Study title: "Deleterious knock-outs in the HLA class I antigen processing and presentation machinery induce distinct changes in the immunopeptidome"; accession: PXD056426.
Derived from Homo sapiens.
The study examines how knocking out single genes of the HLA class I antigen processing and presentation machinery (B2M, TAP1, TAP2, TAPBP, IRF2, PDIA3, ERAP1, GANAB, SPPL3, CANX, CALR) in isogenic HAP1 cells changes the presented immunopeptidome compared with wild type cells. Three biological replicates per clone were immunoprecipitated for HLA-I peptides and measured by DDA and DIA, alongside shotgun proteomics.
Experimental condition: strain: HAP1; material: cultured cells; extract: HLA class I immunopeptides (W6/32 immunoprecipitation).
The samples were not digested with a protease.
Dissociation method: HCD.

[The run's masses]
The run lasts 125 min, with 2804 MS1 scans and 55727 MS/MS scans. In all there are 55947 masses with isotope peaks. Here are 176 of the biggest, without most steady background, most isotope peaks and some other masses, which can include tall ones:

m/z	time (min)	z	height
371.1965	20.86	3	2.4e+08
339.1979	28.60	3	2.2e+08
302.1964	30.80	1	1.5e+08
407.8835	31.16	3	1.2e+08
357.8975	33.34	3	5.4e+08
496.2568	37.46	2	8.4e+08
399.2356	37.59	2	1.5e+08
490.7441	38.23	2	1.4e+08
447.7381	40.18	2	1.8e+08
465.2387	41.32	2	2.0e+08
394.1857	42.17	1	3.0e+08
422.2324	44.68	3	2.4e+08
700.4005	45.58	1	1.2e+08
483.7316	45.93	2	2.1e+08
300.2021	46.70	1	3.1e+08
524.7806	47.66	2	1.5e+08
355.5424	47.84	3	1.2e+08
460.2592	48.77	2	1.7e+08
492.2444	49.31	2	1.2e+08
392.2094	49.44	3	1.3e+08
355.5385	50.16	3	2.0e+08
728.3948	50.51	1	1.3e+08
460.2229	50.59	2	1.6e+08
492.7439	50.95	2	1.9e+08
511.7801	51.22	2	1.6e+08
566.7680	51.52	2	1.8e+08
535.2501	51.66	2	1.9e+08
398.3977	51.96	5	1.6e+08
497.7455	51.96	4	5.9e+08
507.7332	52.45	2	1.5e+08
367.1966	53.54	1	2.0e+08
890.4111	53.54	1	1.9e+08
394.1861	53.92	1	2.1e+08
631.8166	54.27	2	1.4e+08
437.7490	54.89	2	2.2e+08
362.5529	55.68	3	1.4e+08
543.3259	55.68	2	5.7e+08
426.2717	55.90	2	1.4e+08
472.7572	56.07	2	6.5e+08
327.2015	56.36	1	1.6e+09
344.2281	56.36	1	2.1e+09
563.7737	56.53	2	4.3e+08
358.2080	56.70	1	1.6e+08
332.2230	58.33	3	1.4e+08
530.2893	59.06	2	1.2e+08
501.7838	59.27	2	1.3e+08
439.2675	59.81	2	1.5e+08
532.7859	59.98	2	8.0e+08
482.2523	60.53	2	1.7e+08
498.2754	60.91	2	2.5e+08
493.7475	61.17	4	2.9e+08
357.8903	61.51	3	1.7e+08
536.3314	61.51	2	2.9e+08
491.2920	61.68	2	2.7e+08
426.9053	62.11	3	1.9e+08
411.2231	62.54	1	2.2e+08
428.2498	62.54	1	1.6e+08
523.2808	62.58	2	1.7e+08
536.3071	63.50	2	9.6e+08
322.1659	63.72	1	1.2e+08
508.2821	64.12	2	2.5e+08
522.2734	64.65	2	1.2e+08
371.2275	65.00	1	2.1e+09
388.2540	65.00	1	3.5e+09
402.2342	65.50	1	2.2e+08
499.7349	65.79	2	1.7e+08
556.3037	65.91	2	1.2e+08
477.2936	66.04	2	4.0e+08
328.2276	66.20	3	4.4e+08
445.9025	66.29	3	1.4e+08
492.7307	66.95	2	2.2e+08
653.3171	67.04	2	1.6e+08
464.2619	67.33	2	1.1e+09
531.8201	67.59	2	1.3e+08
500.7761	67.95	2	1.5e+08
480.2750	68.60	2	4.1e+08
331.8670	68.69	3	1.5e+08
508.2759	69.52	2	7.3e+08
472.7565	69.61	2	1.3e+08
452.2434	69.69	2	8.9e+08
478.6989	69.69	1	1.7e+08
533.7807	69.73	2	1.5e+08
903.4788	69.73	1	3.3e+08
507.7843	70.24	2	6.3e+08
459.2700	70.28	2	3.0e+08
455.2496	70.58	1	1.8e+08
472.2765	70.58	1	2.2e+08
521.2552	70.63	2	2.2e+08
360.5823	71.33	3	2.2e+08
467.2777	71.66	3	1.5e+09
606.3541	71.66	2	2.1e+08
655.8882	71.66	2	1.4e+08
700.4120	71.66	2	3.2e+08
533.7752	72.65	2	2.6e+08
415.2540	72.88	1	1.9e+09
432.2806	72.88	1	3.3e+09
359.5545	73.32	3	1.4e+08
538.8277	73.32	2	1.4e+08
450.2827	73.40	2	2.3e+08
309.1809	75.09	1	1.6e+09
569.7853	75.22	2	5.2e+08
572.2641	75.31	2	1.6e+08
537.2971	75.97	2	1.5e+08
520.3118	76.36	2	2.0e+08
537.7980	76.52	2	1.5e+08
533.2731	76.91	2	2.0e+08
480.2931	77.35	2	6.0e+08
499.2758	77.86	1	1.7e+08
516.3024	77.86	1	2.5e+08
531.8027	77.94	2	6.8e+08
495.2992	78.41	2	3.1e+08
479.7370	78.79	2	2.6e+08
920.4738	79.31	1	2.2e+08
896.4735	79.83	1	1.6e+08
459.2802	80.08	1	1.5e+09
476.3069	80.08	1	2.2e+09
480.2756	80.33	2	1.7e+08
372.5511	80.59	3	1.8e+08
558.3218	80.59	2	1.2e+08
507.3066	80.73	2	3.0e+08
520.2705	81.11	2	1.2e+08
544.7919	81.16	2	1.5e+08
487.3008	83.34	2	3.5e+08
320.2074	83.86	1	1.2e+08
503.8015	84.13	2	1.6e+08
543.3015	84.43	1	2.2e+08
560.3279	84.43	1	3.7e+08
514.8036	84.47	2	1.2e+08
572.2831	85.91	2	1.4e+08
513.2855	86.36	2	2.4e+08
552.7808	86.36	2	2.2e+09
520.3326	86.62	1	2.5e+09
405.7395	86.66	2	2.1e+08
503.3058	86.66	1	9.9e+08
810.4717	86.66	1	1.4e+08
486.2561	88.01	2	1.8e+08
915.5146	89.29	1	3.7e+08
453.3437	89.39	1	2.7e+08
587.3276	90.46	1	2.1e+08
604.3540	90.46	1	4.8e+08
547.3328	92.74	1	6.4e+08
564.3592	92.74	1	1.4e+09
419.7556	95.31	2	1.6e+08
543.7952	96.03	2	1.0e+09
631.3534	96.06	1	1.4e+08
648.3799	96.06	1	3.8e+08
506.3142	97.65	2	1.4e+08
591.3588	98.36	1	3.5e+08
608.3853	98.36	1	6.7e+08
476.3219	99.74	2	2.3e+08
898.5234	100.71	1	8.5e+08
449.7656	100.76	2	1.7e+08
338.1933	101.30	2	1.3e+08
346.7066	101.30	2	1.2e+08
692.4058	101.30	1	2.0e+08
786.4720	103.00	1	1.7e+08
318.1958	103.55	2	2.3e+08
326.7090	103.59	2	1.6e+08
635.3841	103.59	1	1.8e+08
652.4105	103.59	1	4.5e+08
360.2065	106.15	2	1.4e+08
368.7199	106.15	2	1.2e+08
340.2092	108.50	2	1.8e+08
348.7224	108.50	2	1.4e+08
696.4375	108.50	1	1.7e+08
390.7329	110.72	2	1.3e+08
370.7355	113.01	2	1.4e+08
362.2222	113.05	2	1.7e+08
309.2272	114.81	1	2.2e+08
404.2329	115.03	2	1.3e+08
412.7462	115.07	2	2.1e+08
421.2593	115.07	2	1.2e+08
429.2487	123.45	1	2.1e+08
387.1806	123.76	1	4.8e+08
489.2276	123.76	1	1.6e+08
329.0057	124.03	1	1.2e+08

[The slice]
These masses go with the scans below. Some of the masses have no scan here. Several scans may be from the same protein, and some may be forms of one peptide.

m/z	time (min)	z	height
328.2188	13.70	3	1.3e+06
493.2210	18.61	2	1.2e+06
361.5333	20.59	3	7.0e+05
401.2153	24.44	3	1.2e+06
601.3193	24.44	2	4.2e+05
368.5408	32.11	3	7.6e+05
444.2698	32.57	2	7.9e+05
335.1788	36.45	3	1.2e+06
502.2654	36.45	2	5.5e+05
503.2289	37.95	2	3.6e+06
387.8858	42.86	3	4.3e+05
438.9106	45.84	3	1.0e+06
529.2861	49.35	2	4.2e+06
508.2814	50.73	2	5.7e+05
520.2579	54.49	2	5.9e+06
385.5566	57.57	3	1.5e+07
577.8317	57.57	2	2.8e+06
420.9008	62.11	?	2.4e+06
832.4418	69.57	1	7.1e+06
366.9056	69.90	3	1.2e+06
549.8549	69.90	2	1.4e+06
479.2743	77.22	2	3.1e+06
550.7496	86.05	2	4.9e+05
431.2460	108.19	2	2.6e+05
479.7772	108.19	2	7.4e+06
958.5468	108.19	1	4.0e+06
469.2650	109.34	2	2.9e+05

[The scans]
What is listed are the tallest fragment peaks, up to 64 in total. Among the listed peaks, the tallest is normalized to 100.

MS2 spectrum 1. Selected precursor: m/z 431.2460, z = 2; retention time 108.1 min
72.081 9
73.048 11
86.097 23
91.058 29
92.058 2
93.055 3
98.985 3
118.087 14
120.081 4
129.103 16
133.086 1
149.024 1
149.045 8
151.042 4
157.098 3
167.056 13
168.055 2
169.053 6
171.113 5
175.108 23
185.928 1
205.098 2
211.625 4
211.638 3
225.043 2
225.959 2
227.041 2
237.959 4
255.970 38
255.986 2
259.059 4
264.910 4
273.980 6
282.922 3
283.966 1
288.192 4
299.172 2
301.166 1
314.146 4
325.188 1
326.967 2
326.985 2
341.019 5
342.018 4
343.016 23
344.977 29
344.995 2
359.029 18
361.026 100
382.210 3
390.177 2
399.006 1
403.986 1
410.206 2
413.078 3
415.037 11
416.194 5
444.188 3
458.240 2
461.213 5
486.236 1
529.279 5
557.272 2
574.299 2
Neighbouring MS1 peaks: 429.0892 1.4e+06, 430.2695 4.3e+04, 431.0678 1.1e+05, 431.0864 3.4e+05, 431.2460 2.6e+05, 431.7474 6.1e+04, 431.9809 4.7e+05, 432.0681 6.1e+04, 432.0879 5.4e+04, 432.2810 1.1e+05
Peak labels: 118.09 = y1, 175.11 = y2, 288.19 = y3, 205.10 = b2, 390.18 = b4, 461.21 = b5, 574.30 = b6, 157.10 = y2-H2O, 444.19 = b5-NH3, 557.27 = b6-NH3, 72.08 = immonium V, 86.10 = immonium L/I, 120.08 = immonium F
Candidate peptides:
* FGANAILGV (95%)

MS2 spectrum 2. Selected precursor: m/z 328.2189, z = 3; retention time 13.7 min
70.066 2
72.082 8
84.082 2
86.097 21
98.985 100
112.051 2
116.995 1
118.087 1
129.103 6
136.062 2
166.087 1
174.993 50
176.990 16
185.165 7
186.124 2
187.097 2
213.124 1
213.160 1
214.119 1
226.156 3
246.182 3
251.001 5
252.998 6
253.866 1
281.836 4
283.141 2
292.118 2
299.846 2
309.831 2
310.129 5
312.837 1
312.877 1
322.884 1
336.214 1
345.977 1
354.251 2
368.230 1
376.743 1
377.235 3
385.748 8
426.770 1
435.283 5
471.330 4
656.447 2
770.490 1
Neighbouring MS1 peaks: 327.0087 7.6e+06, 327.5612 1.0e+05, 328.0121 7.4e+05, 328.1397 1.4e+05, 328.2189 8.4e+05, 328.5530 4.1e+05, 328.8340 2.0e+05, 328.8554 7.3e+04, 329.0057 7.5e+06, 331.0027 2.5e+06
Peak labels: 118.09 = y1, 246.18 = y2, 471.33 = y4, 656.45 = y6, 770.49 = y7, 385.75 = y7++, 435.28 = y8++, 213.16 = b2, 377.24 = y7-NH3++, 426.77 = y8-NH3++, 185.17 = a2, 354.25 = internal-KPK, 70.07 = immonium P, 72.08 = immonium V, 84.08 = immonium K-NH3, 86.10 = immonium L/I
Candidate peptides:
* IVNGKPKKV (99%)

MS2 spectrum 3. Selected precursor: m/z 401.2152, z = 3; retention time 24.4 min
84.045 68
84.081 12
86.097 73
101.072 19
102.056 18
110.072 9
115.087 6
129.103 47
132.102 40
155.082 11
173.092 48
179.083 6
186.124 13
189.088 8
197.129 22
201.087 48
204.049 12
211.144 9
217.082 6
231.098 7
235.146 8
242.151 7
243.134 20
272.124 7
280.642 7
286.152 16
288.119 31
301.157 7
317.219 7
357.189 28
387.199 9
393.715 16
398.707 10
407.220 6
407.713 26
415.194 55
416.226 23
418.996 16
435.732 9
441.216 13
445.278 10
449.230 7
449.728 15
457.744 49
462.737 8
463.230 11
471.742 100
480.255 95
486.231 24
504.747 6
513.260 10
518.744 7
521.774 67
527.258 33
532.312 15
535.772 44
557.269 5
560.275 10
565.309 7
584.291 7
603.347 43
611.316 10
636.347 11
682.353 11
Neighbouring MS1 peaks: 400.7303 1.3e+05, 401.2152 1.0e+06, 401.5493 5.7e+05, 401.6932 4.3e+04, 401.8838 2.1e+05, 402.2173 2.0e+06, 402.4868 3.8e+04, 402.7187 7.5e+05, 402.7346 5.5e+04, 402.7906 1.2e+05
Peak labels: 132.10 = y1, 286.15 = b2, 415.19 = b3, 486.23 = b4, 557.27 = b5, 357.19 = b6++, 407.71 = b7++, 471.74 = b8++, 535.77 = b9++, 242.15 = y2-H2O, 243.13 = y2-NH3, 398.71 = b7-H2O++, 462.74 = b8-H2O++, 463.23 = b8-NH3++, 527.26 = b9-NH3++, 387.20 = a3, 272.12 = internal-EAA, 84.05 = immonium E-H2O, 86.10 = immonium L/I, 101.07 = immonium Q, 102.06 = immonium E
Candidate peptides:
* REEAARTQQL (99%)

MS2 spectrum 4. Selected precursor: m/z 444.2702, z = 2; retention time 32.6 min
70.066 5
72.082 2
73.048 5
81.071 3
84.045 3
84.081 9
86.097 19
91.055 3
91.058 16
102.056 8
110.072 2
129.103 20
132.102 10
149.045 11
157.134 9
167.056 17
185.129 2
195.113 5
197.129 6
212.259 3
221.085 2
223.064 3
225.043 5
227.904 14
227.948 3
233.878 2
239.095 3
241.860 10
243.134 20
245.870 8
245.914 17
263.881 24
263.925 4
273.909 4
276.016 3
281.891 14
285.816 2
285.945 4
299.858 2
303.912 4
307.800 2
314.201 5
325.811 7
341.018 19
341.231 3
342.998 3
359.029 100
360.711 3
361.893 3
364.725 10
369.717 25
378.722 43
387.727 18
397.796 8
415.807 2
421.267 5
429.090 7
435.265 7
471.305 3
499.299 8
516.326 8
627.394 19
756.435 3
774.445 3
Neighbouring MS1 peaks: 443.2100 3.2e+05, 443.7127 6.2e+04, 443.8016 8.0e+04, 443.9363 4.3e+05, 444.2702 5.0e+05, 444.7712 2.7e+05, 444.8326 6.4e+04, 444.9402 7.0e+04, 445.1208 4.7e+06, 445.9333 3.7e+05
Peak labels: 132.10 = y1, 185.13 = b2, 341.23 = b3, 499.30 = b5, 627.39 = b6, 314.20 = b6++, 756.44 = b7, 378.72 = b7++, 243.13 = y2-H2O, 369.72 = b7-H2O++, 157.13 = a2, 471.31 = a5, 435.27 = prec-H2O++, 84.05 = immonium E-H2O, 84.08 = immonium K-NH3, 86.10 = immonium L/I, 102.06 = immonium E
Candidate peptides:
* AIRGTKEL (95%)

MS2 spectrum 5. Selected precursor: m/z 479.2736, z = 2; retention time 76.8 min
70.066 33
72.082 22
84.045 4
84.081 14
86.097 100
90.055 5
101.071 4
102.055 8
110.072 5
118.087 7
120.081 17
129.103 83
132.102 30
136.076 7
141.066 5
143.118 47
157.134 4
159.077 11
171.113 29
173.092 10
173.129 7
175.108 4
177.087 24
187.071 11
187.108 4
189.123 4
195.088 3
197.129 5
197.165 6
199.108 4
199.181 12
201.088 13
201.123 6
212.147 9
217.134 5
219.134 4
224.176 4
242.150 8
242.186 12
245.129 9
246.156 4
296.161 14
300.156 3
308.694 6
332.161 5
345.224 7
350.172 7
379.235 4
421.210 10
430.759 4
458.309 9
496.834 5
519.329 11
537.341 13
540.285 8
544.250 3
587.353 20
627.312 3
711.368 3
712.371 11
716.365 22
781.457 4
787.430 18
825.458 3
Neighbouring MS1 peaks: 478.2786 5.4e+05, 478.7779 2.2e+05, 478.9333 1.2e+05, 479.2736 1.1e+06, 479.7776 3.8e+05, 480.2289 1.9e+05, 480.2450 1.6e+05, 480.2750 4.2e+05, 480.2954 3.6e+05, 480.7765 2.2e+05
Peak labels: 90.06 = y1, 177.09 = y2, 421.21 = y4, 716.37 = y7, 242.19 = b2, 537.34 = b5, 781.46 = b7, 159.08 = y2-H2O, 224.18 = b2-H2O, 519.33 = b5-H2O, 308.69 = b6-H2O++, 296.16 = internal-PPT, 332.16 = internal-PFS, 540.29 = internal-PPTPF, 627.31 = internal-PPTPFS, 70.07 = immonium P, 84.08 = immonium K-NH3, 86.10 = immonium L/I, 120.08 = immonium F
Candidate peptides:
* KIPPTPFSA (98%)

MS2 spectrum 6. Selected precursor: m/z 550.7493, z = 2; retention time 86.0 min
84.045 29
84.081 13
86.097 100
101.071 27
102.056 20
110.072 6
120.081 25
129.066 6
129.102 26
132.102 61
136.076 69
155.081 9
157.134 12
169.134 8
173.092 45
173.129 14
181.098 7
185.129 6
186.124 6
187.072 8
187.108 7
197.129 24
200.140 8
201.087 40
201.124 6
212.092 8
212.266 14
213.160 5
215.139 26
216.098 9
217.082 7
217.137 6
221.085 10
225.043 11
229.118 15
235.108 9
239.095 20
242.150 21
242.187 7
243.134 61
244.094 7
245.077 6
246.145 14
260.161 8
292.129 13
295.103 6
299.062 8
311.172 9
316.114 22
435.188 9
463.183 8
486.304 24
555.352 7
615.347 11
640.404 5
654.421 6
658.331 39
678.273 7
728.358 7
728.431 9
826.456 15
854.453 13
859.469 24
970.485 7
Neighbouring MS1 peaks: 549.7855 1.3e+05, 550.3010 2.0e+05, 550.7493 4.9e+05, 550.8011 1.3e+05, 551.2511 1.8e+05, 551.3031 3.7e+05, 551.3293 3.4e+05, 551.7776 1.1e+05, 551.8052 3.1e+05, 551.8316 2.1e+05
Peak labels: 132.10 = y1, 260.16 = y2, 201.09 = b2, 316.11 = b3, 463.18 = b4, 678.27 = b6, 242.15 = y2-H2O, 243.13 = y2-NH3, 173.09 = a2, 435.19 = a4, 216.10 = internal-SQ, 217.08 = internal-ED-CO, 235.11 = internal-FS, 245.08 = internal-ED, 292.13 = internal-QY, 84.05 = immonium E-H2O, 86.10 = immonium L/I, 101.07 = immonium Q, 102.06 = immonium E, 120.08 = immonium F, 136.08 = immonium Y
Candidate peptides:
* AEDFSQYQL (99%)

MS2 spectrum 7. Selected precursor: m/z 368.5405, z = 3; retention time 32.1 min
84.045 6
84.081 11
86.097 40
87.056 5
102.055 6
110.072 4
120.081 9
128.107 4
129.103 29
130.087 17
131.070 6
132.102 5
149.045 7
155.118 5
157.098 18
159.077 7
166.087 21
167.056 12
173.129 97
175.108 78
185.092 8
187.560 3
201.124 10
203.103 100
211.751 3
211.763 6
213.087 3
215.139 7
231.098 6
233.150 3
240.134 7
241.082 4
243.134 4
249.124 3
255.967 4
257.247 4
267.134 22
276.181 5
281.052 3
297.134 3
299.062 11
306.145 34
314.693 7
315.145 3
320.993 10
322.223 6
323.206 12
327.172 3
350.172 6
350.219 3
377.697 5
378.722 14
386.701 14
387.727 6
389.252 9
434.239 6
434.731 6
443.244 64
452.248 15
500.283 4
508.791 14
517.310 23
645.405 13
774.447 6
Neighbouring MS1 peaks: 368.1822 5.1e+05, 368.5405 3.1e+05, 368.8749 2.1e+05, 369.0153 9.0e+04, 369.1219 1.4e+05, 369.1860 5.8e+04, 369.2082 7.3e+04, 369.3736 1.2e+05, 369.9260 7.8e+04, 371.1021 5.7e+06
Peak labels: 132.10 = y1, 233.15 = y2, 389.25 = y3, 517.31 = y4, 645.41 = y5, 323.21 = y5++, 774.45 = y6, 387.73 = y6++, 452.25 = y7++, 508.79 = y8++, 201.12 = b2, 215.14 = y2-H2O, 500.28 = y4-NH3, 314.69 = y5-NH3++, 378.72 = y6-H2O++, 443.24 = y7-H2O++, 173.13 = a2, 84.05 = immonium E-H2O, 84.08 = immonium K-NH3, 86.10 = immonium L/I, 102.06 = immonium E
Candidate peptides:
* SLEEKQRTL (99%)

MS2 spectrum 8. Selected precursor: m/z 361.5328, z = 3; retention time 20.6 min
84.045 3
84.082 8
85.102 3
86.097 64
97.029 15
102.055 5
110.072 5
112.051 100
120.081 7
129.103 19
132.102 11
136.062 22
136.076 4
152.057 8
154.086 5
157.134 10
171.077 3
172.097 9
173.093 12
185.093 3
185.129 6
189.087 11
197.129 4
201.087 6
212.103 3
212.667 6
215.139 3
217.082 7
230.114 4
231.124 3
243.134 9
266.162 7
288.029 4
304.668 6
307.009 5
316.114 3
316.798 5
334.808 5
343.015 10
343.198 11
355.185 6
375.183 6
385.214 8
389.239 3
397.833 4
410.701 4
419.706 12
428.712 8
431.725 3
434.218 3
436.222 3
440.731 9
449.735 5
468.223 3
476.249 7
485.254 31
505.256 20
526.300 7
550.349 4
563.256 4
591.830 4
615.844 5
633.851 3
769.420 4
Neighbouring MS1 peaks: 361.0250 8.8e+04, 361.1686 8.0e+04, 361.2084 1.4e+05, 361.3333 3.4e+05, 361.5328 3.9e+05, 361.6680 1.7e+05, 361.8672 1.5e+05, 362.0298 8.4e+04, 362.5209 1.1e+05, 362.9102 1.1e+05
Peak labels: 132.10 = y1, 389.24 = y3, 526.30 = y4, 769.42 = y6, 385.21 = y6++, 449.74 = y7++, 485.25 = y8++, 185.13 = b2, 476.25 = b8++, 243.13 = y2-H2O, 440.73 = y7-H2O++, 157.13 = a2, 316.11 = internal-AED, 84.05 = immonium E-H2O, 84.08 = immonium K-NH3, 86.10 = immonium L/I, 102.06 = immonium E, 110.07 = immonium H
Candidate peptides:
* LAEDKHKEL (99%)

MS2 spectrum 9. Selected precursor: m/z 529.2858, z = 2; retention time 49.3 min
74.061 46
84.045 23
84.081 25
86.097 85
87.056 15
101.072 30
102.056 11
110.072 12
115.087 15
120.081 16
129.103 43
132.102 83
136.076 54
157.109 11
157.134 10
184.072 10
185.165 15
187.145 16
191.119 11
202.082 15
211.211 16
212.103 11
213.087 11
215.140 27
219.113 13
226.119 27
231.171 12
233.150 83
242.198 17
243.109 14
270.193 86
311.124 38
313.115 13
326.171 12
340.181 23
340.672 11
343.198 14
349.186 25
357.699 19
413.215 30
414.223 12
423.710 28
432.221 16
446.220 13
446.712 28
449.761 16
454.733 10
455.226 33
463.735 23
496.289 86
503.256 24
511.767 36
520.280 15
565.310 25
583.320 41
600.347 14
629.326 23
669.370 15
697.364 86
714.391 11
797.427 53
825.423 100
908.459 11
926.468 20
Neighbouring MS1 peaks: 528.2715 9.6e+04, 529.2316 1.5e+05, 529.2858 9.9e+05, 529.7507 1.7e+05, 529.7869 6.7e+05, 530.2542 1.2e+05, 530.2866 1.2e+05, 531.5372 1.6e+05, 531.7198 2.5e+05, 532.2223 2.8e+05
Peak labels: 132.10 = y1, 233.15 = y2, 270.19 = b2, 496.29 = b4, 583.32 = b5, 697.36 = b6, 349.19 = b6++, 825.42 = b7, 413.22 = b7++, 926.47 = b8, 463.74 = b8++, 215.14 = y2-H2O, 343.20 = y3-H2O, 565.31 = b5-H2O, 340.18 = b6-H2O++, 340.67 = b6-NH3++, 908.46 = b8-H2O, 454.73 = b8-H2O++, 455.23 = b8-NH3++, 242.20 = a2, 669.37 = a6, 797.43 = a7, 520.28 = prec-H2O++, 184.07 = internal-SN-H2O, 202.08 = internal-SN, 243.11 = internal-NQ, 74.06 = immonium T, 84.05 = immonium E-H2O, 86.10 = immonium L/I, 87.06 = immonium N, 101.07 = immonium Q, 102.06 = immonium E
Candidate peptides:
* RLPESNQTL (99%)

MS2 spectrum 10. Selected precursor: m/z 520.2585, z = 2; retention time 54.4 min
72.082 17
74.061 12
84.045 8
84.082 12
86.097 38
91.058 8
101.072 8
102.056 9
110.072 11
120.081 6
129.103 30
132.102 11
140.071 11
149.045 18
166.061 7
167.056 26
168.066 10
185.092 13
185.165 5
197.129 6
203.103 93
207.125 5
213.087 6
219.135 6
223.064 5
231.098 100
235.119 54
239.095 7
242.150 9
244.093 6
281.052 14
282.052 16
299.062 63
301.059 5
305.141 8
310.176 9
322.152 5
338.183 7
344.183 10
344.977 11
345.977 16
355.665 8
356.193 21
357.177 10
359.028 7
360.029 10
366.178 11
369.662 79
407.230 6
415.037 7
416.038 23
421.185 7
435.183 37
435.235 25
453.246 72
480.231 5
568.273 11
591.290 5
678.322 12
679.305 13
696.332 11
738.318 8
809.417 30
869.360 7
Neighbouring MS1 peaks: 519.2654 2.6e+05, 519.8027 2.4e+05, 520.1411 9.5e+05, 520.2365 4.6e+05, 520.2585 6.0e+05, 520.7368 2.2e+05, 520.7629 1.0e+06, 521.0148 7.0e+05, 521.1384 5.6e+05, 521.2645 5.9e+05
Peak labels: 132.10 = y1, 219.14 = y2, 356.19 = y3, 453.25 = y4, 568.27 = y5, 696.33 = y6, 809.42 = y7, 231.10 = b2, 344.18 = b3, 338.18 = y3-H2O, 435.24 = y4-H2O, 678.32 = y6-H2O, 679.31 = y6-NH3, 213.09 = b2-H2O, 74.06 = a1, 203.10 = a2, 207.13 = internal-PH-CO, 235.12 = internal-PH, 242.15 = internal-LQ, 244.09 = internal-QD, 322.15 = internal-PHS, 357.18 = internal-LQD, 84.05 = immonium E-H2O, 86.10 = immonium L/I, 101.07 = immonium Q, 102.06 = immonium E, 110.07 = immonium H
Candidate peptides:
* TELQDPHSL (99%)

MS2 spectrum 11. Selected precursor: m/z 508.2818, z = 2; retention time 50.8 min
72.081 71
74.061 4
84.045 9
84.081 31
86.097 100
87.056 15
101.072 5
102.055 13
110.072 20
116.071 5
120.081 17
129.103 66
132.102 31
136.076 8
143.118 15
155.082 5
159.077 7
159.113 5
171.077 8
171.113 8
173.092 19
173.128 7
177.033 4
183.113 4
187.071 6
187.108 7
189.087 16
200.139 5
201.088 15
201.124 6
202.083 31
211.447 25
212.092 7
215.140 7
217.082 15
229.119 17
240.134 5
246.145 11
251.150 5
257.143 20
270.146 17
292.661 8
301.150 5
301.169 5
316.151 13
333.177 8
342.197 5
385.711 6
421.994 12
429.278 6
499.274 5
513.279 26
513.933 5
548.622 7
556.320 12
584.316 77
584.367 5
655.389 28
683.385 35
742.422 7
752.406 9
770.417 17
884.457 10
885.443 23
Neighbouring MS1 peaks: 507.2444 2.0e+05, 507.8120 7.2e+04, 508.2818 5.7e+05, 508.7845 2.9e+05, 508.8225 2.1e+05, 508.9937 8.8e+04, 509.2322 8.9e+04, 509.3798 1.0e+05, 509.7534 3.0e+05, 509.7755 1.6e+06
Peak labels: 132.10 = y1, 246.15 = y2, 333.18 = y3, 513.28 = b4, 257.14 = b4++, 584.32 = b5, 292.66 = b5++, 683.39 = b6, 342.20 = b6++, 770.42 = b7, 385.71 = b7++, 884.46 = b8, 229.12 = y2-NH3, 316.15 = y3-NH3, 752.41 = b7-H2O, 556.32 = a5, 655.39 = a6, 742.42 = a7, 499.27 = prec-H2O++, 143.12 = internal-AV-CO, 159.11 = internal-VS-CO, 171.11 = internal-AV, 187.11 = internal-VS, 202.08 = internal-SN, 301.15 = internal-VSN, 72.08 = immonium V, 84.05 = immonium E-H2O, 86.10 = immonium L/I, 87.06 = immonium N, 101.07 = immonium Q, 102.06 = immonium E
Candidate peptides:
* REVQAVSNL (99%)

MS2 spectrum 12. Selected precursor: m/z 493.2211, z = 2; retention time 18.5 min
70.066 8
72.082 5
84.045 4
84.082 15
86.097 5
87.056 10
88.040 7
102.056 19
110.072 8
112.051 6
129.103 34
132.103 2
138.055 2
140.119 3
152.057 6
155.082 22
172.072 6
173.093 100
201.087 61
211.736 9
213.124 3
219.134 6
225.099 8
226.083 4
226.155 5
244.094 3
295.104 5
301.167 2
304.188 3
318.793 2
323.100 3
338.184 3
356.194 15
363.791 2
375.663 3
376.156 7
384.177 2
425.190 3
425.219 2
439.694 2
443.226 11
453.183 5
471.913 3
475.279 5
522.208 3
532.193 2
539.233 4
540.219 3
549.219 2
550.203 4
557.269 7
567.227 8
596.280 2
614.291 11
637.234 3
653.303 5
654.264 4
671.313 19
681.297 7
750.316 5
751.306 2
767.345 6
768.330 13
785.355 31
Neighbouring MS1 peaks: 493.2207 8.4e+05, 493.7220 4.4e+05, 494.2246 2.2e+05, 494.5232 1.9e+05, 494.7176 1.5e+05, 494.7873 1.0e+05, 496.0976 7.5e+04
Peak labels: 132.10 = y1, 219.13 = y2, 356.19 = y3, 443.23 = y4, 557.27 = y5, 614.29 = y6, 671.31 = y7, 785.36 = y8, 201.09 = b2, 338.18 = y3-H2O, 425.22 = y4-H2O, 596.28 = y6-H2O, 653.30 = y7-H2O, 767.35 = y8-H2O, 768.33 = y8-NH3, 384.18 = y8-H2O++, 173.09 = a2, 172.07 = internal-NG, 225.10 = internal-SH, 226.08 = internal-EN-H2O, 244.09 = internal-EN, 84.05 = immonium E-H2O, 86.10 = immonium L/I, 87.06 = immonium N, 102.06 = immonium E, 110.07 = immonium H
Candidate peptides:
* AENGGNSHSL (99%)

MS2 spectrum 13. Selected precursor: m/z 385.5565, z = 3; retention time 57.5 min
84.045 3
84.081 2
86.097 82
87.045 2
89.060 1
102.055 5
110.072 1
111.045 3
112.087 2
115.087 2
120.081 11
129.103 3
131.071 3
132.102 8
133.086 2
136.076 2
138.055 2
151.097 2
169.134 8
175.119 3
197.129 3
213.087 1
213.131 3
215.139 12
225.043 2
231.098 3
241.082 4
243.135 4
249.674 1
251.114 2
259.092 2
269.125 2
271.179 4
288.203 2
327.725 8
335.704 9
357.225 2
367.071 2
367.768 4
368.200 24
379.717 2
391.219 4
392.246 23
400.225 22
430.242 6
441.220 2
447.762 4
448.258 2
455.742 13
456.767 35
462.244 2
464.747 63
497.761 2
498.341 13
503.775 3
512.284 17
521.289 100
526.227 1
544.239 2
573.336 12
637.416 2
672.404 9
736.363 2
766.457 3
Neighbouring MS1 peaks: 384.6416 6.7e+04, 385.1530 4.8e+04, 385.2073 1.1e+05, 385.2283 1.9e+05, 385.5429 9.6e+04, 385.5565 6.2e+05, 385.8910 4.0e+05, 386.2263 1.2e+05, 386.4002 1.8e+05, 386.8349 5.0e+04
Peak labels: 132.10 = y1, 288.20 = y2, 498.34 = y4, 249.67 = y4++, 327.73 = y5++, 392.25 = y6++, 456.77 = y7++, 521.29 = y8++, 243.14 = b2, 512.28 = b8++, 271.18 = y2-NH3, 637.42 = y5-NH3, 766.46 = y6-NH3, 447.76 = y7-H2O++, 448.26 = y7-NH3++, 736.36 = b6-H2O, 503.78 = b8-NH3++, 215.14 = a2, 231.10 = internal-EE-CO, 241.08 = internal-EE-H2O, 259.09 = internal-EE, 544.24 = internal-EEER, 84.05 = immonium E-H2O, 86.10 = immonium L/I, 102.06 = immonium E, 112.09 = immonium R-NH3
Candidate peptides:
* IEEERPIRL (99%)

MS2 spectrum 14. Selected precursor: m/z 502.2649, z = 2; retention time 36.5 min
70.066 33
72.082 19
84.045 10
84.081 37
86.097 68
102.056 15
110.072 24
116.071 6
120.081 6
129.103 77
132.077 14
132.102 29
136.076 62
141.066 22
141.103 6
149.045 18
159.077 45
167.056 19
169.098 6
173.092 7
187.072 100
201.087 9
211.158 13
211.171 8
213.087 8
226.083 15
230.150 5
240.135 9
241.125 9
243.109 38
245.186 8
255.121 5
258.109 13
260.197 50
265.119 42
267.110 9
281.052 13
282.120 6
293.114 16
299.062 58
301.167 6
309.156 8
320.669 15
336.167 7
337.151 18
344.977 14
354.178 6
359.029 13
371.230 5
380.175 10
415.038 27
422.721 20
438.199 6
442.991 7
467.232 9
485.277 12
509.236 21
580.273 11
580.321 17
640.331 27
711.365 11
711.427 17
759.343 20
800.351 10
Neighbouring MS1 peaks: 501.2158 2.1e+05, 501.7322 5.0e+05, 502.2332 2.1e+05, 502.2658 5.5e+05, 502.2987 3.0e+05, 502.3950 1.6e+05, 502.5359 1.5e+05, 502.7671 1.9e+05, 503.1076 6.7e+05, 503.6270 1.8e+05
Peak labels: 132.10 = y1, 245.19 = y2, 293.11 = b2, 759.34 = b7, 380.18 = b7++, 265.12 = a2, 282.12 = internal-SGH, 84.05 = immonium E-H2O, 84.08 = immonium K-NH3, 86.10 = immonium L/I, 102.06 = immonium E, 110.07 = immonium H, 136.08 = immonium Y
Candidate peptides:
* YEGKSGHIL (85%)
* other (15%)

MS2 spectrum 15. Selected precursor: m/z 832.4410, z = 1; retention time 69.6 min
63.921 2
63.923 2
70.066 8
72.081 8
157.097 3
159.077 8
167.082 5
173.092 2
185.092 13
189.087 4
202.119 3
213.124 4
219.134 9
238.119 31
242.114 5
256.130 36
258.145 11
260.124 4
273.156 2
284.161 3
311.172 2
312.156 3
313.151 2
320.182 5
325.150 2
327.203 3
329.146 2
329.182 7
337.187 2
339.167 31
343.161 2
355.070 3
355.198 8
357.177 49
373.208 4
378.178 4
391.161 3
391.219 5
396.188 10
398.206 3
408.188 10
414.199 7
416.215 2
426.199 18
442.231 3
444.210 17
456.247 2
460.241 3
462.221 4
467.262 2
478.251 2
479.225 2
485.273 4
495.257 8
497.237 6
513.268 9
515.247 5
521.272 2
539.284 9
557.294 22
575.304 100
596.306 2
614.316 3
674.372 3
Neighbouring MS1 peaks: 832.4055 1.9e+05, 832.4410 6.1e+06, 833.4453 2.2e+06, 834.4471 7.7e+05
Peak labels: 219.13 = y2, 320.18 = y3, 391.22 = y4, 478.25 = y5, 575.30 = y6, 674.37 = y7, 159.08 = b2, 258.15 = b3, 355.20 = b4, 442.23 = b5, 513.27 = b6, 614.32 = b7, 373.21 = y4-H2O, 460.24 = y5-H2O, 557.29 = y6-H2O, 337.19 = b4-H2O, 495.26 = b6-H2O, 596.31 = b7-H2O, 327.20 = a4, 485.27 = a6, 157.10 = internal-PS-CO, 167.08 = internal-PS-H2O, 173.09 = internal-AT, 185.09 = internal-PS, 189.09 = internal-TS, 238.12 = internal-PSA-H2O, 242.11 = internal-SAT-H2O, 256.13 = internal-PSA, 260.12 = internal-SAT, 284.16 = internal-VPS, 357.18 = internal-PSAT, 444.21 = internal-PSATS, 70.07 = immonium P, 72.08 = immonium V
Candidate peptides:
* SAVPSATSL (99%)

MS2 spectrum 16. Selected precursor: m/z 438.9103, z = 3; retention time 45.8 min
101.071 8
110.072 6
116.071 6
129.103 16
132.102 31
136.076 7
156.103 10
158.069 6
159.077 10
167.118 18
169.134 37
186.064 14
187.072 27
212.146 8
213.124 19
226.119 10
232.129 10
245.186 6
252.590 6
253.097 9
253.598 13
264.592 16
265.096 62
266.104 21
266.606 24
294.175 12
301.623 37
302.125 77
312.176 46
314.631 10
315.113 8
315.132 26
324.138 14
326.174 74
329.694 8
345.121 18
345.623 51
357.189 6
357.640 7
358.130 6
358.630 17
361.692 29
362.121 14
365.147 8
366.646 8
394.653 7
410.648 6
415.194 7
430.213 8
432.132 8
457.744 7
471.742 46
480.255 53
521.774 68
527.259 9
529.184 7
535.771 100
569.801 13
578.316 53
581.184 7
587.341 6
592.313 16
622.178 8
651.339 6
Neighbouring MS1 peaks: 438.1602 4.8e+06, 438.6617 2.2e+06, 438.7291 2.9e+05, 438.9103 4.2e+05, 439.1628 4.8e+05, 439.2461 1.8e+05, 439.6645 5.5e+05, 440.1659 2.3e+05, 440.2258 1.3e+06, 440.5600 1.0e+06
Compared with scan 3, the neutral mass is about 113.09 Da heavier. Recurring here: scan 3's b3, b6++, b8++, b9++ and y1.
Peak labels: 132.10 = y1, 245.19 = y2, 415.19 = b3, 357.19 = b6++, 471.74 = b8++, 535.77 = b9++, 592.31 = b10++, 527.26 = b9-NH3++, 101.07 = immonium Q
Candidate peptides:
* REEAARTQQLL (99%)

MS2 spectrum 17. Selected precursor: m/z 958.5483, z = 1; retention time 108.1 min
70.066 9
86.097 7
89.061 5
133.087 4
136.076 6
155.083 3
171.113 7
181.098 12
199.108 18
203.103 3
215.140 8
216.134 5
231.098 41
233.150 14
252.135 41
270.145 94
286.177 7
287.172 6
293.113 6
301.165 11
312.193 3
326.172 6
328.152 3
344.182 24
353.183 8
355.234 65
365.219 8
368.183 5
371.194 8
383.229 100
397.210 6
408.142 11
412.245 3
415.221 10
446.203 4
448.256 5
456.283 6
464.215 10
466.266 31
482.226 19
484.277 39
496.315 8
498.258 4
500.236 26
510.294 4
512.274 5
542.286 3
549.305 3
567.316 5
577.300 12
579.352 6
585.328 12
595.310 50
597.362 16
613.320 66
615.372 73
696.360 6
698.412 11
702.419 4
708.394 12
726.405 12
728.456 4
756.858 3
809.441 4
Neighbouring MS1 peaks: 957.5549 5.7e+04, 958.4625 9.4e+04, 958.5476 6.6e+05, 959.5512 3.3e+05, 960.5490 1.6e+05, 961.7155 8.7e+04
Peak labels: 233.15 = y2, 615.37 = y6, 728.46 = y7, 231.10 = b2, 344.18 = b3, 542.29 = b5, 613.32 = b6, 726.41 = b7, 215.14 = y2-H2O, 597.36 = y6-H2O, 595.31 = b6-H2O, 708.39 = b7-H2O, 809.44 = b8-H2O, 203.10 = a2, 585.33 = a6, 698.41 = a7, 252.14 = internal-PTA-H2O, 270.15 = internal-PTA, 286.18 = internal-TAI, 312.19 = internal-IPT, 383.23 = internal-IPTA, 484.28 = internal-PTAIT, 70.07 = immonium P, 86.10 = immonium L/I
Candidate peptides:
* TEIPTAITI (99%)

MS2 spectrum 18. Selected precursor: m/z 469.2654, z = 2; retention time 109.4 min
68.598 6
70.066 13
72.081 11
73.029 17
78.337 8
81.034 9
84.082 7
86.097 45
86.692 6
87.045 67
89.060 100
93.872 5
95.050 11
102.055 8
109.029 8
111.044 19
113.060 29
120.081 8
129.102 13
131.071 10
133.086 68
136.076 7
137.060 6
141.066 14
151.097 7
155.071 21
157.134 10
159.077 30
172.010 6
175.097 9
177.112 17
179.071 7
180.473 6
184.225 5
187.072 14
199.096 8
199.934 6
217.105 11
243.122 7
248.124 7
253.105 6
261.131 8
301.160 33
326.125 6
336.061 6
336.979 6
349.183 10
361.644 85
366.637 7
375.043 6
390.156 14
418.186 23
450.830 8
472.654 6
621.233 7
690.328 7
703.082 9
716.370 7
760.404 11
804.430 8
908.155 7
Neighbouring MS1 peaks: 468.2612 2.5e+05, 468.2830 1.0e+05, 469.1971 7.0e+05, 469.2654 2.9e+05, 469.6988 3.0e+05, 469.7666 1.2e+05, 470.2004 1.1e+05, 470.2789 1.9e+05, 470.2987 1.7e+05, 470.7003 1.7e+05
Peak labels: none
Candidate peptides: not identified

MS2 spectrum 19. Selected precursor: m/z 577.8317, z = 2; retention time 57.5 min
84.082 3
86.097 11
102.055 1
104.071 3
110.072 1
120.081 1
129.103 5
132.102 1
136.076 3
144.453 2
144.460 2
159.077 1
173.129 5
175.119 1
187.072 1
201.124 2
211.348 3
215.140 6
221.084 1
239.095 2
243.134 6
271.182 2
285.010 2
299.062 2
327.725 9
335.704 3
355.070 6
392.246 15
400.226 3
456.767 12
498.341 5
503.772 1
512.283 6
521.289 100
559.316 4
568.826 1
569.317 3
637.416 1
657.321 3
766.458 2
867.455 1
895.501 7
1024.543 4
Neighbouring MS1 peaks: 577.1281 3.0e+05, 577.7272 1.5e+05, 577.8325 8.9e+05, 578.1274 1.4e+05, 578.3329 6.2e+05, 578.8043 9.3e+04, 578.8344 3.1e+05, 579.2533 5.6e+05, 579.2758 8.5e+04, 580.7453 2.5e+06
The same neutral mass as scan 13, in a different charge state and at about the same time. Shared peaks include scan 13's b2, b8++, y1, y4, y5++, y6++, y7++ and y8++.
Peak labels: 132.10 = y1, 498.34 = y4, 327.73 = y5++, 392.25 = y6++, 456.77 = y7++, 521.29 = y8++, 243.13 = b2, 657.32 = b5, 867.46 = b7, 512.28 = b8++, 637.42 = y5-NH3, 766.46 = y6-NH3, 895.50 = y7-NH3, 1024.54 = y8-NH3, 503.77 = b8-NH3++, 215.14 = a2, 568.83 = prec-H2O++, 569.32 = prec-NH3++, 86.10 = immonium L/I, 102.06 = immonium E
Candidate peptides:
* IEEERPIRL (99%)

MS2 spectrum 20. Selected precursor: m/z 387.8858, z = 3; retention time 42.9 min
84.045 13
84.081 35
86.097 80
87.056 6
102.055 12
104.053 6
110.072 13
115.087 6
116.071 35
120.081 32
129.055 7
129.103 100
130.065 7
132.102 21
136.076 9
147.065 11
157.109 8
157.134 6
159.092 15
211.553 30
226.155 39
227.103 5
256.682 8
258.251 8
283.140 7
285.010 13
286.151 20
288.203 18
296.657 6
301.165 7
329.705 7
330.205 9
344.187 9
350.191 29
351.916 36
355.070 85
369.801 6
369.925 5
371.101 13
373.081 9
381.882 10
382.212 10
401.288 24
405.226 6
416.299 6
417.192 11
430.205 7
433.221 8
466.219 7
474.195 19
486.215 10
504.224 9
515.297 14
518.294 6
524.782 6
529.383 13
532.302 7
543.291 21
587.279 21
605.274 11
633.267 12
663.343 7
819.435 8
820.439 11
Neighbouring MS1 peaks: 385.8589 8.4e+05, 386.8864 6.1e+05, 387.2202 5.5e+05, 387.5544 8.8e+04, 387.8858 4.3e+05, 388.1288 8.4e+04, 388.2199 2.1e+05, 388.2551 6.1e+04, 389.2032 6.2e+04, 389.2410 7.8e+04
Peak labels: 132.10 = y1, 288.20 = y2, 401.29 = y3, 529.38 = y4, 286.15 = b2, 417.19 = b3, 504.22 = b4, 633.27 = b5, 256.68 = y4-NH3++, 486.22 = b4-H2O, 605.27 = a5, 381.88 = prec-H2O+++, 382.21 = prec-NH3+++, 84.05 = immonium E-H2O, 84.08 = immonium K-NH3, 86.10 = immonium L/I, 102.06 = immonium E, 104.05 = immonium M
Candidate peptides:
* REMSEKIRI (99%)

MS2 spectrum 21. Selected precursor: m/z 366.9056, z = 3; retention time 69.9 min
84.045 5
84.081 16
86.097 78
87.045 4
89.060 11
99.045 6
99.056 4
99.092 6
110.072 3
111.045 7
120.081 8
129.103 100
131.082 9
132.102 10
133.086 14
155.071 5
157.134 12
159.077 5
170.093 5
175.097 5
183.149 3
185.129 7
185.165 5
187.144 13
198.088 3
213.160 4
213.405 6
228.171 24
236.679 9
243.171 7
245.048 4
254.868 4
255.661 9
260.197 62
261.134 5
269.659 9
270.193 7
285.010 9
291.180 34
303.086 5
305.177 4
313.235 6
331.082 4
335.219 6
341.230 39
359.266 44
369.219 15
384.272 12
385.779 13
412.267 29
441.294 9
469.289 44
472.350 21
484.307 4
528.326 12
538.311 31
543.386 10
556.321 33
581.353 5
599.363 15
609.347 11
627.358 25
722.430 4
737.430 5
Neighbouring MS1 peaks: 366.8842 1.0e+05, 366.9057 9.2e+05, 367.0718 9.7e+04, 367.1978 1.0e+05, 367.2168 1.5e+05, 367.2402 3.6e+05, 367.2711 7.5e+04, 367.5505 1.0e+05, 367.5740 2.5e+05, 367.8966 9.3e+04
Peak labels: 132.10 = y1, 260.20 = y2, 359.27 = y3, 472.35 = y4, 236.68 = y4++, 543.39 = y5, 270.19 = b2, 341.23 = b3, 412.27 = b4, 469.29 = b5, 556.32 = b6, 627.36 = b7, 484.31 = b10++, 243.17 = y2-NH3, 335.22 = y7-H2O++, 538.31 = b6-H2O, 269.66 = b6-H2O++, 609.35 = b7-H2O, 305.18 = b7-H2O++, 722.43 = b8-H2O, 313.24 = a3, 384.27 = a4, 441.29 = a5, 528.33 = a6, 599.36 = a7, 131.08 = internal-SA-CO, 157.13 = internal-LA-CO, 159.08 = internal-SA, 185.13 = internal-LA, 185.17 = internal-IV-CO, 213.16 = internal-IV, 228.17 = internal-VK, 84.08 = immonium K-NH3, 86.10 = immonium L/I
Candidate peptides:
* RLAAGSAIVKL (99%)

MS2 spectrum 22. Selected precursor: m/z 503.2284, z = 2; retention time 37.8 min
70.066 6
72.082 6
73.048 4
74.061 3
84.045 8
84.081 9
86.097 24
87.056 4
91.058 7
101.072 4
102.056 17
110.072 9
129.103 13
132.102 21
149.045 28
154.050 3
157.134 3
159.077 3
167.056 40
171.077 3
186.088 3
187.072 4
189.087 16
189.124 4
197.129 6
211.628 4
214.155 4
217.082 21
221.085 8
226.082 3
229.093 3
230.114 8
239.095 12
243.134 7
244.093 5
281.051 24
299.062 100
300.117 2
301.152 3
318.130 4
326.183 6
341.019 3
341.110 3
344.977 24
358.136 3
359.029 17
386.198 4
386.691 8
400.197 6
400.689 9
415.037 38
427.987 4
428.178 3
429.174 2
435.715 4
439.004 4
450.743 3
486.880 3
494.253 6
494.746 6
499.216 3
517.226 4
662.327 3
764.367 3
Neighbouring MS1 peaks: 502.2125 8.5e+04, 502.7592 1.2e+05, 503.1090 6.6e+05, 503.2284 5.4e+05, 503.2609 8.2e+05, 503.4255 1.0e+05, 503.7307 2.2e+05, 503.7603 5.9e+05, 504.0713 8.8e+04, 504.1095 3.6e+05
Peak labels: 132.10 = y1, 217.08 = b2, 318.13 = b3, 517.23 = b5, 243.13 = y2-H2O, 300.12 = b3-H2O, 428.18 = b4-H2O, 499.22 = b5-H2O, 189.09 = a2, 74.06 = immonium T, 84.05 = immonium E-H2O, 86.10 = immonium L/I, 87.06 = immonium N, 101.07 = immonium Q, 102.06 = immonium E
Candidate peptides:
* SETQANNEL (98%)

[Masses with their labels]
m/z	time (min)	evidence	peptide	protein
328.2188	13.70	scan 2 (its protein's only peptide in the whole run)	IVNGKPKKV	DLX2 (rests on one peptide)
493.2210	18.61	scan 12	AENGGNSHSL	ELP4
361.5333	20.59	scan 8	LAEDKHKEL	ADK
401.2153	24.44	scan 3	REEAARTQQL	UQCC3
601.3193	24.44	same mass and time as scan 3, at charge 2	REEAARTQQL	UQCC3
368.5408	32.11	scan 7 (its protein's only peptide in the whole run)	SLEEKQRTL	ESF1 (rests on one peptide)
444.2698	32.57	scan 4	AIRGTKEL	SPSB3
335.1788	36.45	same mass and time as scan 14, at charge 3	YEGKSGHIL	NCOR1
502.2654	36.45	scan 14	YEGKSGHIL	NCOR1
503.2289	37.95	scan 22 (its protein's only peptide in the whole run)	SETQANNEL	POLD3 (rests on one peptide)
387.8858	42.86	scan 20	REMSEKIRI	KIAA0586
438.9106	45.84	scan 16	REEAARTQQLL	UQCC3
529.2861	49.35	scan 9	RLPESNQTL	TBCD
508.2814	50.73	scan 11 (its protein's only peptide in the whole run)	REVQAVSNL	BANP (rests on one peptide)
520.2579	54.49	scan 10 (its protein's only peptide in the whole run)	TELQDPHSL	SYCP2L (rests on one peptide)
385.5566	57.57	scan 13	IEEERPIRL	ITPR3
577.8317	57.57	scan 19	IEEERPIRL	ITPR3
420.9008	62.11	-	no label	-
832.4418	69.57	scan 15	SAVPSATSL	ARMH4
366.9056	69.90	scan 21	RLAAGSAIVKL	PDS5B
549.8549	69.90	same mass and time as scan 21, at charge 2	RLAAGSAIVKL	PDS5B
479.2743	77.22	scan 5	KIPPTPFSA	SNRPC
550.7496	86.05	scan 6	AEDFSQYQL	KIAA0586
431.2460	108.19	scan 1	FGANAILGV	ENO1 (or a close relative)
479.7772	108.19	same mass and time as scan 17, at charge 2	TEIPTAITI	ITPR3
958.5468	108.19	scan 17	TEIPTAITI	ITPR3
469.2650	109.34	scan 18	no label	-

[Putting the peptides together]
- Scans 3 and 16: 2 peptides of Ubiquinol-cytochrome-c reductase complex assembly factor 3 (UQCC3, Q6UW78). These scans cover residues 50-60 of its 93 residues.
- Scans 6 and 20: 2 peptides of Protein TALPID3 (KIAA0586, Q9BVV6). These scans cover residues 513-521 and 1421-1429 of its 1533 residues.
- Scans 13, 17 and 19: 2 peptides of Inositol 1,4,5-trisphosphate-gated calcium channel ITPR3 (ITPR3, Q14573). These scans cover residues 407-415 and 804-812 of its 2671 residues.